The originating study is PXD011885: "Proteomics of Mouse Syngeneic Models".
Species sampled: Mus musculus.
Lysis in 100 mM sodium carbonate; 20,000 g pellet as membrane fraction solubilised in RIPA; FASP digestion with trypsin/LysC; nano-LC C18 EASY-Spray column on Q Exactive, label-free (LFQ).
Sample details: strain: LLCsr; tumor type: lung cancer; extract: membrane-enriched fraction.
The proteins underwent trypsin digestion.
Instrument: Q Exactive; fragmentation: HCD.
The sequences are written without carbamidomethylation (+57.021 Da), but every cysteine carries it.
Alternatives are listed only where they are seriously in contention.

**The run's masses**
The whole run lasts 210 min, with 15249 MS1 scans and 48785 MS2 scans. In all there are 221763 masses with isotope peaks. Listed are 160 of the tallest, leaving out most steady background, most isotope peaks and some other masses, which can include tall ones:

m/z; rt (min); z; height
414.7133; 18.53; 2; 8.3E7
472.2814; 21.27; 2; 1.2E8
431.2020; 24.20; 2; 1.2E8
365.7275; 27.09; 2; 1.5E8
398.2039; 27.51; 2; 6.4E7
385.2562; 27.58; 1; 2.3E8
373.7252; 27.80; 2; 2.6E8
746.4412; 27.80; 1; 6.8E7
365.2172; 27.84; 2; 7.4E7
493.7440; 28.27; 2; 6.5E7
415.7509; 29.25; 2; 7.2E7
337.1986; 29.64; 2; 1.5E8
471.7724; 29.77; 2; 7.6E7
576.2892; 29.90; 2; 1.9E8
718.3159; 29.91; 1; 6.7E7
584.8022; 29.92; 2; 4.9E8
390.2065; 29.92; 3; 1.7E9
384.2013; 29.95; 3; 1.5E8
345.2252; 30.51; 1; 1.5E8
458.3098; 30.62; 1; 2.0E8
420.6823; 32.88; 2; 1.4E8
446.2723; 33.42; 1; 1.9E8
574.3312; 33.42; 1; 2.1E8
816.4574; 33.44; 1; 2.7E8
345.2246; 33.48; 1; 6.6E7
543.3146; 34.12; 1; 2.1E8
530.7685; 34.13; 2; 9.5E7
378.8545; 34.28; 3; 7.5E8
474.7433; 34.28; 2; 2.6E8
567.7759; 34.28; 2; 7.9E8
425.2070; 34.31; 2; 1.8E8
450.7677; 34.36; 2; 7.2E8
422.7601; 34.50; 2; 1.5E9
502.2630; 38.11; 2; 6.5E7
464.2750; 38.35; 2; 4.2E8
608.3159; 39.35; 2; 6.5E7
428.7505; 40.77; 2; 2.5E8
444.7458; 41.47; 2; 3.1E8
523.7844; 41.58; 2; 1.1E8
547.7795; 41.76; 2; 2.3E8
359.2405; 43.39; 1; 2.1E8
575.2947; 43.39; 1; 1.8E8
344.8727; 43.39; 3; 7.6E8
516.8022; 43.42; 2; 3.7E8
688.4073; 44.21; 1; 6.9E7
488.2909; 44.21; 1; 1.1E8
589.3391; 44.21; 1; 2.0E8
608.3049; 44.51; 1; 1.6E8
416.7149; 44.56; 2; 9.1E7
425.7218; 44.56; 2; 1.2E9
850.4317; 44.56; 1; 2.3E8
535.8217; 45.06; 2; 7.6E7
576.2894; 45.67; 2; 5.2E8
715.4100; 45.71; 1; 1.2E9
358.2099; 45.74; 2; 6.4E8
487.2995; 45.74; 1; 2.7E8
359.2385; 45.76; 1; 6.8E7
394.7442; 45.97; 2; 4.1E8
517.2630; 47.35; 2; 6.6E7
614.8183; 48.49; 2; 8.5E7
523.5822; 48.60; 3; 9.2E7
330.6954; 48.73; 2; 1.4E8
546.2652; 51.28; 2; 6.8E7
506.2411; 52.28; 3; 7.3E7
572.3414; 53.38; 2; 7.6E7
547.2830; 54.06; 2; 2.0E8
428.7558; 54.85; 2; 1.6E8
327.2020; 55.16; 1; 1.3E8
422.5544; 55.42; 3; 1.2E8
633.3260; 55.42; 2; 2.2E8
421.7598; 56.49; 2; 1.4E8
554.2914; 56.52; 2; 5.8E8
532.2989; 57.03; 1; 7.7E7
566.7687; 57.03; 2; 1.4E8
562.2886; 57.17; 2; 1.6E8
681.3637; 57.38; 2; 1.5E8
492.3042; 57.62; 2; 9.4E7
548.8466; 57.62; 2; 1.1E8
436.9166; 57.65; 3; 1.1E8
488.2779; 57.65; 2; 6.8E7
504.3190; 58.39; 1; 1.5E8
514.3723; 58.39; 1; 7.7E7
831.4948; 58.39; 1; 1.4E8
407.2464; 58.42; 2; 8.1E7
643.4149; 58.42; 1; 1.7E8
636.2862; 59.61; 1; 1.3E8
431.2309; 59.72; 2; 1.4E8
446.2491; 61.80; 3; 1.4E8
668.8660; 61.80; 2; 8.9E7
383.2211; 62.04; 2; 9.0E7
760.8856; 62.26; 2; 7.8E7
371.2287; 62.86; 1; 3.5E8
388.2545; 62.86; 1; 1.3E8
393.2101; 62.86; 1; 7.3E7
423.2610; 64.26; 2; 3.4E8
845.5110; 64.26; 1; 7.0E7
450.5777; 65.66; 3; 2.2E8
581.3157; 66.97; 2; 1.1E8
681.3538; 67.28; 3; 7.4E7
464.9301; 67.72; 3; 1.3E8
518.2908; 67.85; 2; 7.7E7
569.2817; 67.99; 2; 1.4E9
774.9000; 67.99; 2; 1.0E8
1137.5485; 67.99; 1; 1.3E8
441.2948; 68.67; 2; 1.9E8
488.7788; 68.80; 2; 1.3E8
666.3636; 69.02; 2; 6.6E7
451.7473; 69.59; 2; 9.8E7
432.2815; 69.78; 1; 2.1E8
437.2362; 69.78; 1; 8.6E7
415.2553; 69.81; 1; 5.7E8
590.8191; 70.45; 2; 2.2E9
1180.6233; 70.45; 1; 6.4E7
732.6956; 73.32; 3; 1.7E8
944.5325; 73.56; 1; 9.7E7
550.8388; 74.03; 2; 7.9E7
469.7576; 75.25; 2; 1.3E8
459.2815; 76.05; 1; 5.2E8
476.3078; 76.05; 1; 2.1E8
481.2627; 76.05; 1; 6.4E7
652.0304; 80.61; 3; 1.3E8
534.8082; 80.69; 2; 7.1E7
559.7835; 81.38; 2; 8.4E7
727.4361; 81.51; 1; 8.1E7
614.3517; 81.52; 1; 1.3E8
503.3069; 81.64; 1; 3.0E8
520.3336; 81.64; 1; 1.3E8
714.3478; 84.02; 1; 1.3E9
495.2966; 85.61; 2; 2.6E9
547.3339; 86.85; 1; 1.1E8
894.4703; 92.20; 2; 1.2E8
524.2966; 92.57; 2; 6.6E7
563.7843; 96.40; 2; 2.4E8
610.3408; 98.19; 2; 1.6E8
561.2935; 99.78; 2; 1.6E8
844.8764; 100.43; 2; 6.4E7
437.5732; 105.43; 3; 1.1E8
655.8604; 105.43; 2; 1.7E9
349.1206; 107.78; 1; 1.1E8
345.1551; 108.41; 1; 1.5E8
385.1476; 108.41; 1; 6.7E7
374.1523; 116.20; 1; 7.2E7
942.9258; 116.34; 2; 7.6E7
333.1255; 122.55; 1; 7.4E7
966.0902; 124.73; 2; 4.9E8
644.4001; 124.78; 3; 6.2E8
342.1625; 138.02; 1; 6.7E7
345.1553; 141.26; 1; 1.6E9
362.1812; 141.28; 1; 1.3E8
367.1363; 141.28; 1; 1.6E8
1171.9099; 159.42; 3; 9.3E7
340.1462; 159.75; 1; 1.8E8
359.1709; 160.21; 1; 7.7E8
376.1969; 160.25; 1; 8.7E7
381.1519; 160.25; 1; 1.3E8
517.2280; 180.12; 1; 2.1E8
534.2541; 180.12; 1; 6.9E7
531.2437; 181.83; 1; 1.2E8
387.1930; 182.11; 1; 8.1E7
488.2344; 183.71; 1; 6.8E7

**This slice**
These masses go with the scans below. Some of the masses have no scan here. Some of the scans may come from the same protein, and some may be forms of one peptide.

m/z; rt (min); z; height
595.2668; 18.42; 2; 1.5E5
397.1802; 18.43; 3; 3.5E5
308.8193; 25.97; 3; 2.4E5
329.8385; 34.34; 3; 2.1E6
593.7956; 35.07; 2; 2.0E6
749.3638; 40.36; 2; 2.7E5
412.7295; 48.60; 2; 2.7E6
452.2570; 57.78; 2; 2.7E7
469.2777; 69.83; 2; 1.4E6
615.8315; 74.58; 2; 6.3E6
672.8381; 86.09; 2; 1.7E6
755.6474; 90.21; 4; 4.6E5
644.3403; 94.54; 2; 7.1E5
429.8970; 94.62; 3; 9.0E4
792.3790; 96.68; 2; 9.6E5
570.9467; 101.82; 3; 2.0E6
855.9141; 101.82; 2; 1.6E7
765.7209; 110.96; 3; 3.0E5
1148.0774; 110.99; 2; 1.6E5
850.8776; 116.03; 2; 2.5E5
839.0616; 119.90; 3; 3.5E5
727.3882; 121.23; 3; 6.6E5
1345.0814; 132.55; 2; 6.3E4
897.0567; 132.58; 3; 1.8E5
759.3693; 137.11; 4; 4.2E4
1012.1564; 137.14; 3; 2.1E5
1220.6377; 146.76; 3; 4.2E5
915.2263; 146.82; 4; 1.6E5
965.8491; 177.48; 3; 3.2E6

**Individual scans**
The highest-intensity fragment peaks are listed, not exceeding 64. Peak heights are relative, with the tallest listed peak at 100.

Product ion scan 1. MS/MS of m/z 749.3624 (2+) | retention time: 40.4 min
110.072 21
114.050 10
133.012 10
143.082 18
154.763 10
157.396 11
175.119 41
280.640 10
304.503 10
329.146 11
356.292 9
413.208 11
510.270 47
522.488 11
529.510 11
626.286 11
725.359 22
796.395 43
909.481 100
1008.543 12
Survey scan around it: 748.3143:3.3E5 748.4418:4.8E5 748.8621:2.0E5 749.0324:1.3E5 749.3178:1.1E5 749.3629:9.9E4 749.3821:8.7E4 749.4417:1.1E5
Putative IDs:
- AAEGCVLASQPHEK selected as M+1	almost certain, 99%
Source protein: Transforming growth factor beta receptor type 3 (Tgfbr3, O88393)
Explained peaks: Imm-H = 110.072; b2 = 143.082; b4 = 329.146; y3 = 413.208; y4 = 510.270; y6 = 725.359; y7 = 796.395; y8 = 909.481; y9 = 1008.543

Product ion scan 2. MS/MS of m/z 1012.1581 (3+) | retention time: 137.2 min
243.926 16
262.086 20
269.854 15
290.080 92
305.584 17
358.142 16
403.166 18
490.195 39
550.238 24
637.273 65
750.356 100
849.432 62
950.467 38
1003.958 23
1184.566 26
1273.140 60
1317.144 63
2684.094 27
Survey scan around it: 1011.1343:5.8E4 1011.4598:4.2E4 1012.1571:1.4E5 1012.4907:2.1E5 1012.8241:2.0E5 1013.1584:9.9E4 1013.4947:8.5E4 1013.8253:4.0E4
Putative IDs:
- CELSPISASHPVQALMESFTVLSGCASR	highly likely, 90%
Source protein: Transforming growth factor beta receptor type 3 (Tgfbr3, O88393)
Explained peaks: a2 = 262.086; b2 = 290.080; b3 = 403.166; b4 = 490.195; y5 = 550.238; y6 = 637.273; y7 = 750.356; y8 = 849.432; y9 = 950.467; y11 = 1184.566; y24 2+ = 1273.140

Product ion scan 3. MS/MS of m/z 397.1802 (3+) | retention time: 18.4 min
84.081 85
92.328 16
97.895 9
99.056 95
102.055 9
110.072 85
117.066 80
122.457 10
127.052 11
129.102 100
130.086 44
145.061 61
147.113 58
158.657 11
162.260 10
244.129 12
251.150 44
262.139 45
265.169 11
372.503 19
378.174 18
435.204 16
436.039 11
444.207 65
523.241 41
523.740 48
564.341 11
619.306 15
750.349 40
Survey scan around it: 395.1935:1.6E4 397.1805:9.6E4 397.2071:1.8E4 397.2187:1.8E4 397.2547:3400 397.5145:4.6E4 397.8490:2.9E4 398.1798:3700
Putative IDs:
- GSGTHMNDKDK	almost certain, 99%
Source protein: Basigin (Bsg, P18572)
Explained peaks: Imm-K-NH3 = 84.081; Imm-H = 110.072; a2 = 117.066; b2-H2O = 127.052; y1-H2O = 129.102; y1-NH3 = 130.086; b2 = 145.061; y1 = 147.113; y2-H2O = 244.129; y2 = 262.139; y10 3+ = 378.174; y7-H2O 2+ = 435.204; y7 2+ = 444.207; y9 2+ = 523.241; y9 2+ isotope = 523.740; y5 = 619.306; y6 = 750.349

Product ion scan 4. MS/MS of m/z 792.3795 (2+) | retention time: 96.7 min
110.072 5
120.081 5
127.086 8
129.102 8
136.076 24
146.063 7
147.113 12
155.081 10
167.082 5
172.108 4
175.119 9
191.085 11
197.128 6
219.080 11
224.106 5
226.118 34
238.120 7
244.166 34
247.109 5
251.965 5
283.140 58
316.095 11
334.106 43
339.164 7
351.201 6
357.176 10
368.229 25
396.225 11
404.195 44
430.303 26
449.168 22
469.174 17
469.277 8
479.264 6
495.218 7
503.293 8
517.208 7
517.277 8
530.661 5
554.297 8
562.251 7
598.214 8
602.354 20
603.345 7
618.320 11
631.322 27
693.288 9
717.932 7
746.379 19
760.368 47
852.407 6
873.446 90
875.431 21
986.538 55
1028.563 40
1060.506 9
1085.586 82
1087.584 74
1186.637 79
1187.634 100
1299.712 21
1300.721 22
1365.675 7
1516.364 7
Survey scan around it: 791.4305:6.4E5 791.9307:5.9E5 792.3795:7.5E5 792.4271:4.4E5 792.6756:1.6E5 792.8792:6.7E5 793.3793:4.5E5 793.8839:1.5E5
Putative IDs:
- MSDYTIIENICPK	almost certain, 99%
Source protein: Transforming growth factor beta receptor type 3 (Tgfbr3, O88393)
Explained peaks: y1-H2O = 129.102; Imm-Y = 136.076; y1 = 147.113; a2 = 191.085; b2 = 219.080; y2 = 244.166; b3-H2O = 316.095; b3 = 334.106; int IEN-H2O = 339.164; int IEN = 357.176; y3 = 404.195; int ENIC = 517.208; y4 = 517.277; b5 = 598.214; y5 = 631.322; b6-H2O = 693.288; y6 = 760.368; y7 = 873.446; y8 = 986.538; y9 = 1087.584; y11 = 1365.675
Another precursor seems to contribute: GPQITGPSLEGDLGLK (2+, m/z 791.43): b2 = 155.081; b3 = 283.140; b4 = 396.225; y4 = 430.303; y6 = 602.354; y10 = 1028.563; y11 = 1085.586; y12 = 1186.637; y13 = 1299.712

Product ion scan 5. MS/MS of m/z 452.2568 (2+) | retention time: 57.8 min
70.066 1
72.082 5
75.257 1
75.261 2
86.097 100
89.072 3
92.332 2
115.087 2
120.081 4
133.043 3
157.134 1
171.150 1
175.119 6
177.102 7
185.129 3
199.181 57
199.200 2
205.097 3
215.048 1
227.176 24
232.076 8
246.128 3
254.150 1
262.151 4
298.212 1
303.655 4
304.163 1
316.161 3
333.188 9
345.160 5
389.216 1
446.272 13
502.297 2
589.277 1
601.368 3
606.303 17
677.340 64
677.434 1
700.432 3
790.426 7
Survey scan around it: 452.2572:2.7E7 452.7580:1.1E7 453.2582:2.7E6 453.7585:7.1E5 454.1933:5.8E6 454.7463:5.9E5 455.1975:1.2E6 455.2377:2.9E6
Putative IDs:
- LLACIASR	highly likely, 90%
Source protein: Small ribosomal subunit protein eS8 (Rps8, P62242)
Explained peaks: Imm-L/I = 86.097; Imm-C(cam) = 133.043; int LA-CO = 157.134; y1 = 175.119; int LA = 185.129; a2 = 199.181; b2 = 227.176; int AC = 232.076; y2 = 262.151; b3 = 298.212; y5 2+ = 303.655; y3-NH3 = 316.161; y3 = 333.188; int LAC = 345.160; y4 = 446.272; y5-NH3 = 589.277; y5 = 606.303; y6 = 677.340; y7 = 790.426

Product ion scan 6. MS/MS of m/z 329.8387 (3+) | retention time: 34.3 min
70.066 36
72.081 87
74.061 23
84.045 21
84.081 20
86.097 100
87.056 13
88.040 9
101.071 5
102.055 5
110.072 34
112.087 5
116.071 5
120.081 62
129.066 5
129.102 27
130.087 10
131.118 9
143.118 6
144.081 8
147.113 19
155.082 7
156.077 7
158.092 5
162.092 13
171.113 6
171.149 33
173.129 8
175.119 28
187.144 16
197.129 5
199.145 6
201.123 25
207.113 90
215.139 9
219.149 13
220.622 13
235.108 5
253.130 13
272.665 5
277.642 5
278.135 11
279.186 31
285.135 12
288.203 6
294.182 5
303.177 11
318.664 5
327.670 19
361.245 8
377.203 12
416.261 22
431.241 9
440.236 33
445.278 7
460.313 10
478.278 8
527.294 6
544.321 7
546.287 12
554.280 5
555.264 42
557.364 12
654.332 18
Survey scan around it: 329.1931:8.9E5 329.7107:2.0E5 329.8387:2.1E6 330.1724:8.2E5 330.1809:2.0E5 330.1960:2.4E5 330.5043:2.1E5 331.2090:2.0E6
Putative IDs:
- SFVVDHQR	almost certain, 99%
Source protein: Serine palmitoyltransferase 1 (Sptlc1, O35704)
Explained peaks: Imm-V = 72.081; Imm-Q-NH3 = 84.045; Imm-D = 88.040; Imm-Q = 101.071; Imm-H = 110.072; Imm-R-NH3 = 112.087; Imm-F = 120.081; y1-NH3 = 158.092; int VV-CO = 171.149; y1 = 175.119; int VV = 199.145; a2 = 207.113; y3 2+ = 220.622; b2 = 235.108; y4 2+ = 278.135; y2 = 303.177; y5-H2O 2+ = 318.664; y5 2+ = 327.670; y6 2+ = 377.203; y3 = 440.236; y4 = 555.264; y5 = 654.332

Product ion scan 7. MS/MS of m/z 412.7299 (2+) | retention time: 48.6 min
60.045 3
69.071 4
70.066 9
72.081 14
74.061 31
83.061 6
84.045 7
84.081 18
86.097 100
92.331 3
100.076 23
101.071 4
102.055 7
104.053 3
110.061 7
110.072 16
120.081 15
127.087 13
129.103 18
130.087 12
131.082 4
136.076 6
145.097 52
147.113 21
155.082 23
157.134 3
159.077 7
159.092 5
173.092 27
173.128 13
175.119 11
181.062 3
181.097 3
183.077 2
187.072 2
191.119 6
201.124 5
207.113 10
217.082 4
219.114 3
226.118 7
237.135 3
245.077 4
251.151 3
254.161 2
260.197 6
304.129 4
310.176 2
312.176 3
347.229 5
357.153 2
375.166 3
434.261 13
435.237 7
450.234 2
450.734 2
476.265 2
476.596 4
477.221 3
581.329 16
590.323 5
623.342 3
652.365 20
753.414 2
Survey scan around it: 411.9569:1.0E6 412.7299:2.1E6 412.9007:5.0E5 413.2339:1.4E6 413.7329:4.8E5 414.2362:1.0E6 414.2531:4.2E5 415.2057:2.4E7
Putative IDs:
- ATAFSSLK	almost certain, 99%
Source protein: Serine palmitoyltransferase 1 (Sptlc1, O35704)
Explained peaks: Imm-S = 60.045; Imm-T = 74.061; Imm-K-NH3 = 84.081; Imm-L/I = 86.097; Imm-F = 120.081; y1-H2O = 129.103; y1-NH3 = 130.087; a2 = 145.097; y1 = 147.113; b2-H2O = 155.082; b2 = 173.092; int SL-CO = 173.128; int AF-CO = 191.119; int SL = 201.124; int AF = 219.114; b3-H2O = 226.118; y2 = 260.197; y3 = 347.229; y4 = 434.261; y5 = 581.329; y6 = 652.365; y7 = 753.414

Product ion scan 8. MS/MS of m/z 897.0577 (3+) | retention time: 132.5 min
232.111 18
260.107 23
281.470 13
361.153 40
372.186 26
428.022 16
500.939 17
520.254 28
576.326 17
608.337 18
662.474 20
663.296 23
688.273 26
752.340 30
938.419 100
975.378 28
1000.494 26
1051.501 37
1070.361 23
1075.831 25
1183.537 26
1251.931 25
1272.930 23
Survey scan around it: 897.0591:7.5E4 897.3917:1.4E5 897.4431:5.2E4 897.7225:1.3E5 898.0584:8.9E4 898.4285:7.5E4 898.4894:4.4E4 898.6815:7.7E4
Putative IDs:
- CVTPDDACTSLDATMIWTMMQNK	highly likely, 90%
Source protein: Transforming growth factor beta receptor type 3 (Tgfbr3, O88393)
Explained peaks: a2 = 232.111; b2 = 260.107; b3 = 361.153; y3-NH3 = 372.186; y4 = 520.254; y6 = 752.340; y7 = 938.419; y8 = 1051.501

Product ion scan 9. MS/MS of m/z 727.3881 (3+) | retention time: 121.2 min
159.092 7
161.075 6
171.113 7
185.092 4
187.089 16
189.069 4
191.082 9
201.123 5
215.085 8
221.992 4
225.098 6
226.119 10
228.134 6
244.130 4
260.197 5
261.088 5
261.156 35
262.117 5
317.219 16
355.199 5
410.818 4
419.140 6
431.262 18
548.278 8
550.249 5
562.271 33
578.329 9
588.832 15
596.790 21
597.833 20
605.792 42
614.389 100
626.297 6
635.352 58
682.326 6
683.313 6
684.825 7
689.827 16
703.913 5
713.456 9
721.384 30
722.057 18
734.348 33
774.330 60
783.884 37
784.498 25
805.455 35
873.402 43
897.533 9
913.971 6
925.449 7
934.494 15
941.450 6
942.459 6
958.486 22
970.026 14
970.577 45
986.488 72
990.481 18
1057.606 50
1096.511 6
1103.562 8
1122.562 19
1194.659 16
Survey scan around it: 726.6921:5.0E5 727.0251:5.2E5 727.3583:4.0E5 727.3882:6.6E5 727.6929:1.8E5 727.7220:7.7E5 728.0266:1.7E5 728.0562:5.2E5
Putative IDs: none found
Seems to contain ions of: GIGMGNLGPAGMGMEGIGFGINK (3+, m/z 726.69): b2 = 171.113; b3 = 228.134; y2 = 261.156; y4 = 431.262; y5 = 578.329; y6 = 635.352; y8 = 805.455; y9 = 934.494; y11 = 1122.562

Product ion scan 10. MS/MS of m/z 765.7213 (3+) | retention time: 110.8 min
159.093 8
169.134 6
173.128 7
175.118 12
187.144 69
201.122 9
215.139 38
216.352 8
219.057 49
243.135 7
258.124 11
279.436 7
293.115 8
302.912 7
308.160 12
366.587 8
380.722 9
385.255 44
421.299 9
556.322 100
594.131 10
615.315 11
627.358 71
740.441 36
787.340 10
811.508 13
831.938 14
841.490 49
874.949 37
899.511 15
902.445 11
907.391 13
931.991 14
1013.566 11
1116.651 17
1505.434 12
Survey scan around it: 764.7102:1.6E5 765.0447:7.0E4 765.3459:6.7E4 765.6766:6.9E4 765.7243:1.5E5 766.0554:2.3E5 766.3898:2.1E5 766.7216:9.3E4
Putative IDs:
- WALDNGYSPVTSYTIAPVANR	highly likely, 90%
Source protein: Transforming growth factor beta receptor type 3 (Tgfbr3, O88393)
Explained peaks: Imm-W = 159.093; y1 = 175.118; b2 = 258.124; y5 = 556.322; y6 = 627.358; y7 = 740.441; y8 = 841.490; b8 = 907.391

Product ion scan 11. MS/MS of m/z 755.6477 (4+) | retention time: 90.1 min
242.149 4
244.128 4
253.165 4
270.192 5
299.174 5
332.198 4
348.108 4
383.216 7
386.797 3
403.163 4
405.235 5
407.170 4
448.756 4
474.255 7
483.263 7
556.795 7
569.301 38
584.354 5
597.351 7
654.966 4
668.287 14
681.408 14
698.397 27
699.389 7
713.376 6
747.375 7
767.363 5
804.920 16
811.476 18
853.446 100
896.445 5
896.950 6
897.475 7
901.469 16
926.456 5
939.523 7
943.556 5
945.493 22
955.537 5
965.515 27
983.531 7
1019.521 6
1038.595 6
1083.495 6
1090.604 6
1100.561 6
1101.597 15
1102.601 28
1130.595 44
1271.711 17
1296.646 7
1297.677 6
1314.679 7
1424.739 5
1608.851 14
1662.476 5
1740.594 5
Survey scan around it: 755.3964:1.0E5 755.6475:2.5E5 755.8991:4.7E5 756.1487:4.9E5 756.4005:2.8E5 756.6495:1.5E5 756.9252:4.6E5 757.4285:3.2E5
Putative IDs:
- LRPQSVQSSFPSPPSPSSDVQLTTLAHR	almost certain, 99%
Source protein: Lipid droplet-regulating VLDL assembly factor AUP1 (Aup1, P70295)
Explained peaks: int QL = 242.149; b2-NH3 = 253.165; b2 = 270.192; y5 2+ = 299.174; b6-H2O 2+ = 332.198; y3 = 383.216; b7 2+ = 405.235; b8 2+ = 448.756; b9-H2O 2+ = 483.263; b10-H2O 2+ = 556.795; y16 3+ = 569.301; y5 = 597.351; b6 = 681.408; y6 = 698.397; y14-H2O 2+ = 747.375; y15 2+ = 804.920; y7 = 811.476; y16 2+ = 853.446; y17 2+ = 896.950; y8 = 939.523; y18 2+ = 945.493; a9 = 955.537; b9-H2O = 965.515; b9 = 983.531; y9 = 1038.595; a10 = 1102.601; b10 = 1130.595; b12-H2O = 1296.646; b12-NH3 = 1297.677; b12 = 1314.679; y13 = 1424.739; y15 = 1608.851

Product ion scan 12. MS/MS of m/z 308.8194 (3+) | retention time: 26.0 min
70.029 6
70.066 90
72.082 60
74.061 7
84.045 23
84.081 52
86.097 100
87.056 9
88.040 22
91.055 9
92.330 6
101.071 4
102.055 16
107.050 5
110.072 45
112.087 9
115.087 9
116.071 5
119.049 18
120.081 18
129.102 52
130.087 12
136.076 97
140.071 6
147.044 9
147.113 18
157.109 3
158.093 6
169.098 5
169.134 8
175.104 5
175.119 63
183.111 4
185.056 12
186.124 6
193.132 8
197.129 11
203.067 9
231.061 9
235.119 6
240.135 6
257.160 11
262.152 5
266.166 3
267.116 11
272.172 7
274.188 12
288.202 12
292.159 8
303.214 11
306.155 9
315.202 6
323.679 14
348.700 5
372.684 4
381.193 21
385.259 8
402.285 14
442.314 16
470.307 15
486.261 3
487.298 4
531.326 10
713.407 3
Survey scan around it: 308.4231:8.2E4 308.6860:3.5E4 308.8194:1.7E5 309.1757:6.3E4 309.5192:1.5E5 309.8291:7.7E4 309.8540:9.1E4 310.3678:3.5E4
Putative IDs:
- YDDEVKR	almost certain, 99%
Source protein: NADH dehydrogenase [ubiquinone] iron-sulfur protein 3, mitochondrial (Ndufs3, Q9DCT2)
Explained peaks: Imm-V = 72.082; Imm-E-H2O = 84.045; Imm-K-NH3 = 84.081; Imm-D = 88.040; Imm-E = 102.055; Imm-R-NH3 = 112.087; Imm-Y = 136.076; y1-H2O = 157.109; y1-NH3 = 158.093; y1 = 175.119; y3-NH3 2+ = 193.132; y4-H2O 2+ = 257.160; y4 2+ = 266.166; y2 = 303.214; y5 2+ = 323.679; y6-NH3 2+ = 372.684; y6 2+ = 381.193; y3-NH3 = 385.259; y3 = 402.285; y4 = 531.326

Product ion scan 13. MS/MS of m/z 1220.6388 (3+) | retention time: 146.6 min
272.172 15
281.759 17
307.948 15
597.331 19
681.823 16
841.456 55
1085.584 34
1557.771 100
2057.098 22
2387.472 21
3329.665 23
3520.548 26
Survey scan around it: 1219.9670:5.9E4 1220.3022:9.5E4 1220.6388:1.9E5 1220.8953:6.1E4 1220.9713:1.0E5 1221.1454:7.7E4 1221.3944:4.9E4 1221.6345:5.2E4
Putative IDs:
- ILLGPDHLPALDSPSFQGEIPNGGFPFPFPDIPR selected as M+2	about even, 60%
Source protein: a variant or close relative of Transforming growth factor beta receptor type 3 (Tgfbr3, O88393), if the peptide is right
Explained peaks: y2 = 272.172; y5 = 597.331; y7 = 841.456; y9 = 1085.584; y14 = 1557.771

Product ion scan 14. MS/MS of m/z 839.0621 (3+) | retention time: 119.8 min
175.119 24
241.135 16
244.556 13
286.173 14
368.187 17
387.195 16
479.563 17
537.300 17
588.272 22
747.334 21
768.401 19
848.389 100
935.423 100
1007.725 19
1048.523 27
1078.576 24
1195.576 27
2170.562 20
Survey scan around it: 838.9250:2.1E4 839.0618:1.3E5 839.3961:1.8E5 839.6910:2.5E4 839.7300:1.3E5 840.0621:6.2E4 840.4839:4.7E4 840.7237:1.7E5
Putative IDs:
- ADQDLGFAIQTCFISPYSNPDR	highly likely, 90%
Source protein: Transforming growth factor beta receptor type 3 (Tgfbr3, O88393)
Explained peaks: y1 = 175.119; y3 = 387.195; y5 = 588.272; b7 = 747.334; y7 = 848.389; y8 = 935.423; y10 = 1195.576

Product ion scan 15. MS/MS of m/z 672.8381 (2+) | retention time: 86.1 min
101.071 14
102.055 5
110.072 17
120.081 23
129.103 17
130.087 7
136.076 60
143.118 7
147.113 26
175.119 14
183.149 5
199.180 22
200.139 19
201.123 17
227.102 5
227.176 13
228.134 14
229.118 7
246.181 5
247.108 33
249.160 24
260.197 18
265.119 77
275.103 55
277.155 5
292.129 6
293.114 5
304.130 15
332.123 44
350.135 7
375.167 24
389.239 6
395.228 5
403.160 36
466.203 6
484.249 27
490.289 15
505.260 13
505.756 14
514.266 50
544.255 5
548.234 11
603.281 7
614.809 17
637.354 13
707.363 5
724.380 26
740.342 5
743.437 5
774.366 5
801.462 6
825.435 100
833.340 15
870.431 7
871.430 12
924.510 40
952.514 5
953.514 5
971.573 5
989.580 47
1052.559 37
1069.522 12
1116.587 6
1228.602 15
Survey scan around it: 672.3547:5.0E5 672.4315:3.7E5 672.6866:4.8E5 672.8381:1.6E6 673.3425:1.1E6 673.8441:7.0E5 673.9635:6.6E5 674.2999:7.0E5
Putative IDs:
- EYGAVTSFTELK	almost certain, 99%
Source protein: Transforming growth factor beta receptor type 3 (Tgfbr3, O88393)
Explained peaks: a1 = 102.055; Imm-F = 120.081; y1-H2O = 129.103; y1-NH3 = 130.087; Imm-Y = 136.076; y1 = 147.113; int VT = 201.123; int GAV = 228.134; y2 = 260.197; a2 = 265.119; b2-H2O = 275.103; int YGA = 292.129; b2 = 293.114; b3-H2O = 332.123; b3 = 350.135; y3 = 389.239; b4-H2O = 403.160; y4 = 490.289; b6-H2O = 603.281; y5 = 637.354; y6-NH3 = 707.363; y6 = 724.380; y7 = 825.435; y8 = 924.510; y10 = 1052.559

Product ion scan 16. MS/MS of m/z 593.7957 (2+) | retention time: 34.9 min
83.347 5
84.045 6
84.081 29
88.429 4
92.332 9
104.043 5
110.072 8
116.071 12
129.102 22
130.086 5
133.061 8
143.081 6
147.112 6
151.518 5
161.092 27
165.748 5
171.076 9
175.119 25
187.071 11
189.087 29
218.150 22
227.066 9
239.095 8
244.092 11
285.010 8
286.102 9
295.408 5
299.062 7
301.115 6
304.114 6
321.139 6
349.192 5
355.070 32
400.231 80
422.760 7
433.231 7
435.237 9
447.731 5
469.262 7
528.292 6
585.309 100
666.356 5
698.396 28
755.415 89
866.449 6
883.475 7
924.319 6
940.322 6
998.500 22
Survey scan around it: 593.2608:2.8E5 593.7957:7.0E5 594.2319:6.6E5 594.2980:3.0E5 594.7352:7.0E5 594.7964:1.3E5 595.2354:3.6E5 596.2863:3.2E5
Putative IDs:
- STDQGLGQPQR	almost certain, 99%
Source protein: Transforming growth factor beta receptor type 3 (Tgfbr3, O88393)
Explained peaks: Imm-Q-NH3 = 84.045; a2 = 161.092; b2-H2O = 171.076; y1 = 175.119; b2 = 189.087; int DQ = 244.092; b3-H2O = 286.102; int DQG = 301.115; b3 = 304.114; y3 = 400.231; y4 = 528.292; y5 = 585.309; y6 = 698.396; y7 = 755.415; y8-NH3 = 866.449; y8 = 883.475; y9 = 998.500

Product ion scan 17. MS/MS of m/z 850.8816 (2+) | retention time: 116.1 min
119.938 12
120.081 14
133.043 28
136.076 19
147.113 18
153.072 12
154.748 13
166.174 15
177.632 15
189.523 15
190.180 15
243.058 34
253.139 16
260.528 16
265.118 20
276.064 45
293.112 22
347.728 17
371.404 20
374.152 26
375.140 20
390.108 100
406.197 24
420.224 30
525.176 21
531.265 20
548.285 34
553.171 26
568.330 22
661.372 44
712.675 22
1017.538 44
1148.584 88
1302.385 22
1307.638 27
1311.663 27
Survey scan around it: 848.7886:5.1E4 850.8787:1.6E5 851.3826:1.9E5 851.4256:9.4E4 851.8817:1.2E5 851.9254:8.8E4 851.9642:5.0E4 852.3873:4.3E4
Putative IDs:
- CDNYMENLLQCIK	almost certain, 99%
Source protein: Proline dehydrogenase 1, mitochondrial (Prodh, Q9WU79)
Explained peaks: a1 = 133.043; Imm-Y = 136.076; y1 = 147.113; b2 = 276.064; b3 = 390.108; y3 = 420.224; a4 = 525.176; y4-NH3 = 531.265; y4 = 548.285; b4 = 553.171; y5 = 661.372; y8 = 1017.538; y9 = 1148.584

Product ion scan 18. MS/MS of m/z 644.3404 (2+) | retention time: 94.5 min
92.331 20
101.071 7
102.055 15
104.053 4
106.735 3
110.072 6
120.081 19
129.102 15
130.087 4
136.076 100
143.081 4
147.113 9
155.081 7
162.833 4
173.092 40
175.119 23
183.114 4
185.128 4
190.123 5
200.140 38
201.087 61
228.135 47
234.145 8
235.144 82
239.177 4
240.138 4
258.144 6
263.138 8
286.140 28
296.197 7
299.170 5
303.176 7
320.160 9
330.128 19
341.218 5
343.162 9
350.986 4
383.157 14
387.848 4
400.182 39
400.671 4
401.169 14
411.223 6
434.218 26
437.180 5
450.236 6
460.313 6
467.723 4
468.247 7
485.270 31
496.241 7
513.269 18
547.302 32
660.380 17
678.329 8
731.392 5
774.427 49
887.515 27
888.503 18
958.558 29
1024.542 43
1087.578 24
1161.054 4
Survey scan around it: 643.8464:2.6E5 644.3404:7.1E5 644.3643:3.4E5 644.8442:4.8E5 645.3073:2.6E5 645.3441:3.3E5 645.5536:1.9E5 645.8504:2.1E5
Putative IDs:
- AEEALNLLMQR	almost certain, 99%
Source protein: CD109 antigen (Cd109, Q8R422)
Explained peaks: Imm-Q = 101.071; Imm-E = 102.055; Imm-M = 104.053; a2 = 173.092; y1 = 175.119; b2 = 201.087; int ALN = 299.170; y2 = 303.176; b3 = 330.128; int LNL = 341.218; b4-H2O = 383.157; b4 = 401.169; y3 = 434.218; b5-H2O = 496.241; y4 = 547.302; y5 = 660.380; y6 = 774.427; y7 = 887.515; y8 = 958.558; y9 = 1087.578

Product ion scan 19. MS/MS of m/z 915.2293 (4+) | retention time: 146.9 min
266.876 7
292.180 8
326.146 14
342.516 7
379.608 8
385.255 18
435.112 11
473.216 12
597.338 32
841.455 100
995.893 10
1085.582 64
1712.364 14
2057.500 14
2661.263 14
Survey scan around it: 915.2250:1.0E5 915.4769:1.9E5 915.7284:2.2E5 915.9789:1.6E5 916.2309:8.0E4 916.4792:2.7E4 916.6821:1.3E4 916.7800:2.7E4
Putative IDs:
- ILLGPDHLPALDSPSFQGEIPNGGFPFPFPDIPR	about even, 60%
Source protein: a variant or close relative of Transforming growth factor beta receptor type 3 (Tgfbr3, O88393), if the peptide is right
Explained peaks: int PNGG = 326.146; y3 = 385.255; int PNGGF = 473.216; y5 = 597.338; y7 = 841.455; y9 = 1085.582

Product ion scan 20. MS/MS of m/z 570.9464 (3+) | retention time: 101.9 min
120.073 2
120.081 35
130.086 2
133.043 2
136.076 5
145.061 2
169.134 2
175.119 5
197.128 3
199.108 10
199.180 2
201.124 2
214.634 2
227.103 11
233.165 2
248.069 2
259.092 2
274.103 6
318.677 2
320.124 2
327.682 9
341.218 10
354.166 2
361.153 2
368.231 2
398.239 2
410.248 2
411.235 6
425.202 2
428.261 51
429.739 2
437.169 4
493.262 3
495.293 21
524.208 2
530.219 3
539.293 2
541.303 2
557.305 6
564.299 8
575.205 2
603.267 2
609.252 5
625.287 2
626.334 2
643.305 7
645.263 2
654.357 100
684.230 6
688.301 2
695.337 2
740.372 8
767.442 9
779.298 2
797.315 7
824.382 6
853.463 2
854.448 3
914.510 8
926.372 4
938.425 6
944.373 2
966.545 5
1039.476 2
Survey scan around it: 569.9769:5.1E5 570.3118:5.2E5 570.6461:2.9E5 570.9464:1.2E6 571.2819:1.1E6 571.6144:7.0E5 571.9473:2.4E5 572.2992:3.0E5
Putative IDs:
- SGEYSCIFLPEPVGR	almost certain, 99%
Source protein: Basigin (Bsg, P18572)
Explained peaks: Imm-F = 120.081; Imm-C(cam) = 133.043; Imm-Y = 136.076; b2 = 145.061; int PV-CO = 169.134; y1 = 175.119; int PV = 197.128; int PE-CO = 199.108; y4 2+ = 214.634; int PE = 227.103; int SC = 248.069; b3 = 274.103; y6-H2O 2+ = 318.677; y6 2+ = 327.682; int SCI = 361.153; y4-H2O = 410.248; y4-NH3 = 411.235; y4 = 428.261; b4 = 437.169; y5-H2O = 539.293; y5 = 557.305; y6 = 654.357; b6 = 684.230; y7 = 767.442; b7-H2O = 779.298; b7 = 797.315; y8 = 914.510; b8-H2O = 926.372

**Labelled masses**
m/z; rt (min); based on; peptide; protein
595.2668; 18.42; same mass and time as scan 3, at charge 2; GSGTHMNDKDK; Bsg
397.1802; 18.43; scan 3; GSGTHMNDKDK; Bsg
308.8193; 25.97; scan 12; YDDEVKR; Ndufs3
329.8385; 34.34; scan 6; SFVVDHQR; Sptlc1
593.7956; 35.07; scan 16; STDQGLGQPQR; Tgfbr3
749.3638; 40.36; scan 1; AAEGCVLASQPHEK selected as M+1; Tgfbr3
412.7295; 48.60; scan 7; ATAFSSLK; Sptlc1
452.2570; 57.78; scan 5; LLACIASR; Rps8
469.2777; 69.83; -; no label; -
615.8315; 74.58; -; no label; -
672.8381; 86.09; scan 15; EYGAVTSFTELK; Tgfbr3
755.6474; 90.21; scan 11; LRPQSVQSSFPSPPSPSSDVQLTTLAHR; Aup1
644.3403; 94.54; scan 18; AEEALNLLMQR; Cd109
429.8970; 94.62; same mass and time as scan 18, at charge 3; AEEALNLLMQR; Cd109
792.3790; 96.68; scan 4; MSDYTIIENICPK; Tgfbr3
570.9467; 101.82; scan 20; SGEYSCIFLPEPVGR; Bsg
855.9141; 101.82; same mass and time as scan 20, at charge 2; SGEYSCIFLPEPVGR; Bsg
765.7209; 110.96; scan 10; WALDNGYSPVTSYTIAPVANR; Tgfbr3
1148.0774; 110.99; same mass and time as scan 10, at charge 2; WALDNGYSPVTSYTIAPVANR; Tgfbr3
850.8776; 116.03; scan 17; CDNYMENLLQCIK; Prodh
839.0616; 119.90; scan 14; ADQDLGFAIQTCFISPYSNPDR; Tgfbr3
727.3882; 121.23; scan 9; no label; -
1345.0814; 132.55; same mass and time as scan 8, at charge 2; CVTPDDACTSLDATMIWTMMQNK; Tgfbr3
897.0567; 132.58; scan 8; CVTPDDACTSLDATMIWTMMQNK; Tgfbr3
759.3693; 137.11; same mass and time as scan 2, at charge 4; CELSPISASHPVQALMESFTVLSGCASR; Tgfbr3
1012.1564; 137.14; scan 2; CELSPISASHPVQALMESFTVLSGCASR; Tgfbr3
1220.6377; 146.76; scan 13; ILLGPDHLPALDSPSFQGEIPNGGFPFPFPDIPR selected as M+2 (uncertain); a variant or close relative of Tgfbr3, if the peptide is right
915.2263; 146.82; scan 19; ILLGPDHLPALDSPSFQGEIPNGGFPFPFPDIPR (uncertain); a variant or close relative of Tgfbr3, if the peptide is right
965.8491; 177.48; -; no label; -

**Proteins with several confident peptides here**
- Scans 1, 2, 4, 8, 10, 14, 15 and 16: 8 peptides of Transforming growth factor beta receptor type 3 (Tgfbr3, O88393). These scans cover residues 30-57, 73-83, 169-180, 219-232, 332-352, 627-661 and 721-743 of its 850 residues. Scans 13 and 19 may belong here too.
- Scans 3 and 20: 2 peptides of Basigin (Bsg, P18572). These scans cover residues 198-212 and 371-381 of its 389 residues.
- Scans 6 and 7: 2 peptides of Serine palmitoyltransferase 1 (Sptlc1, O35704). These scans cover residues 119-126 and 322-329 of its 473 residues.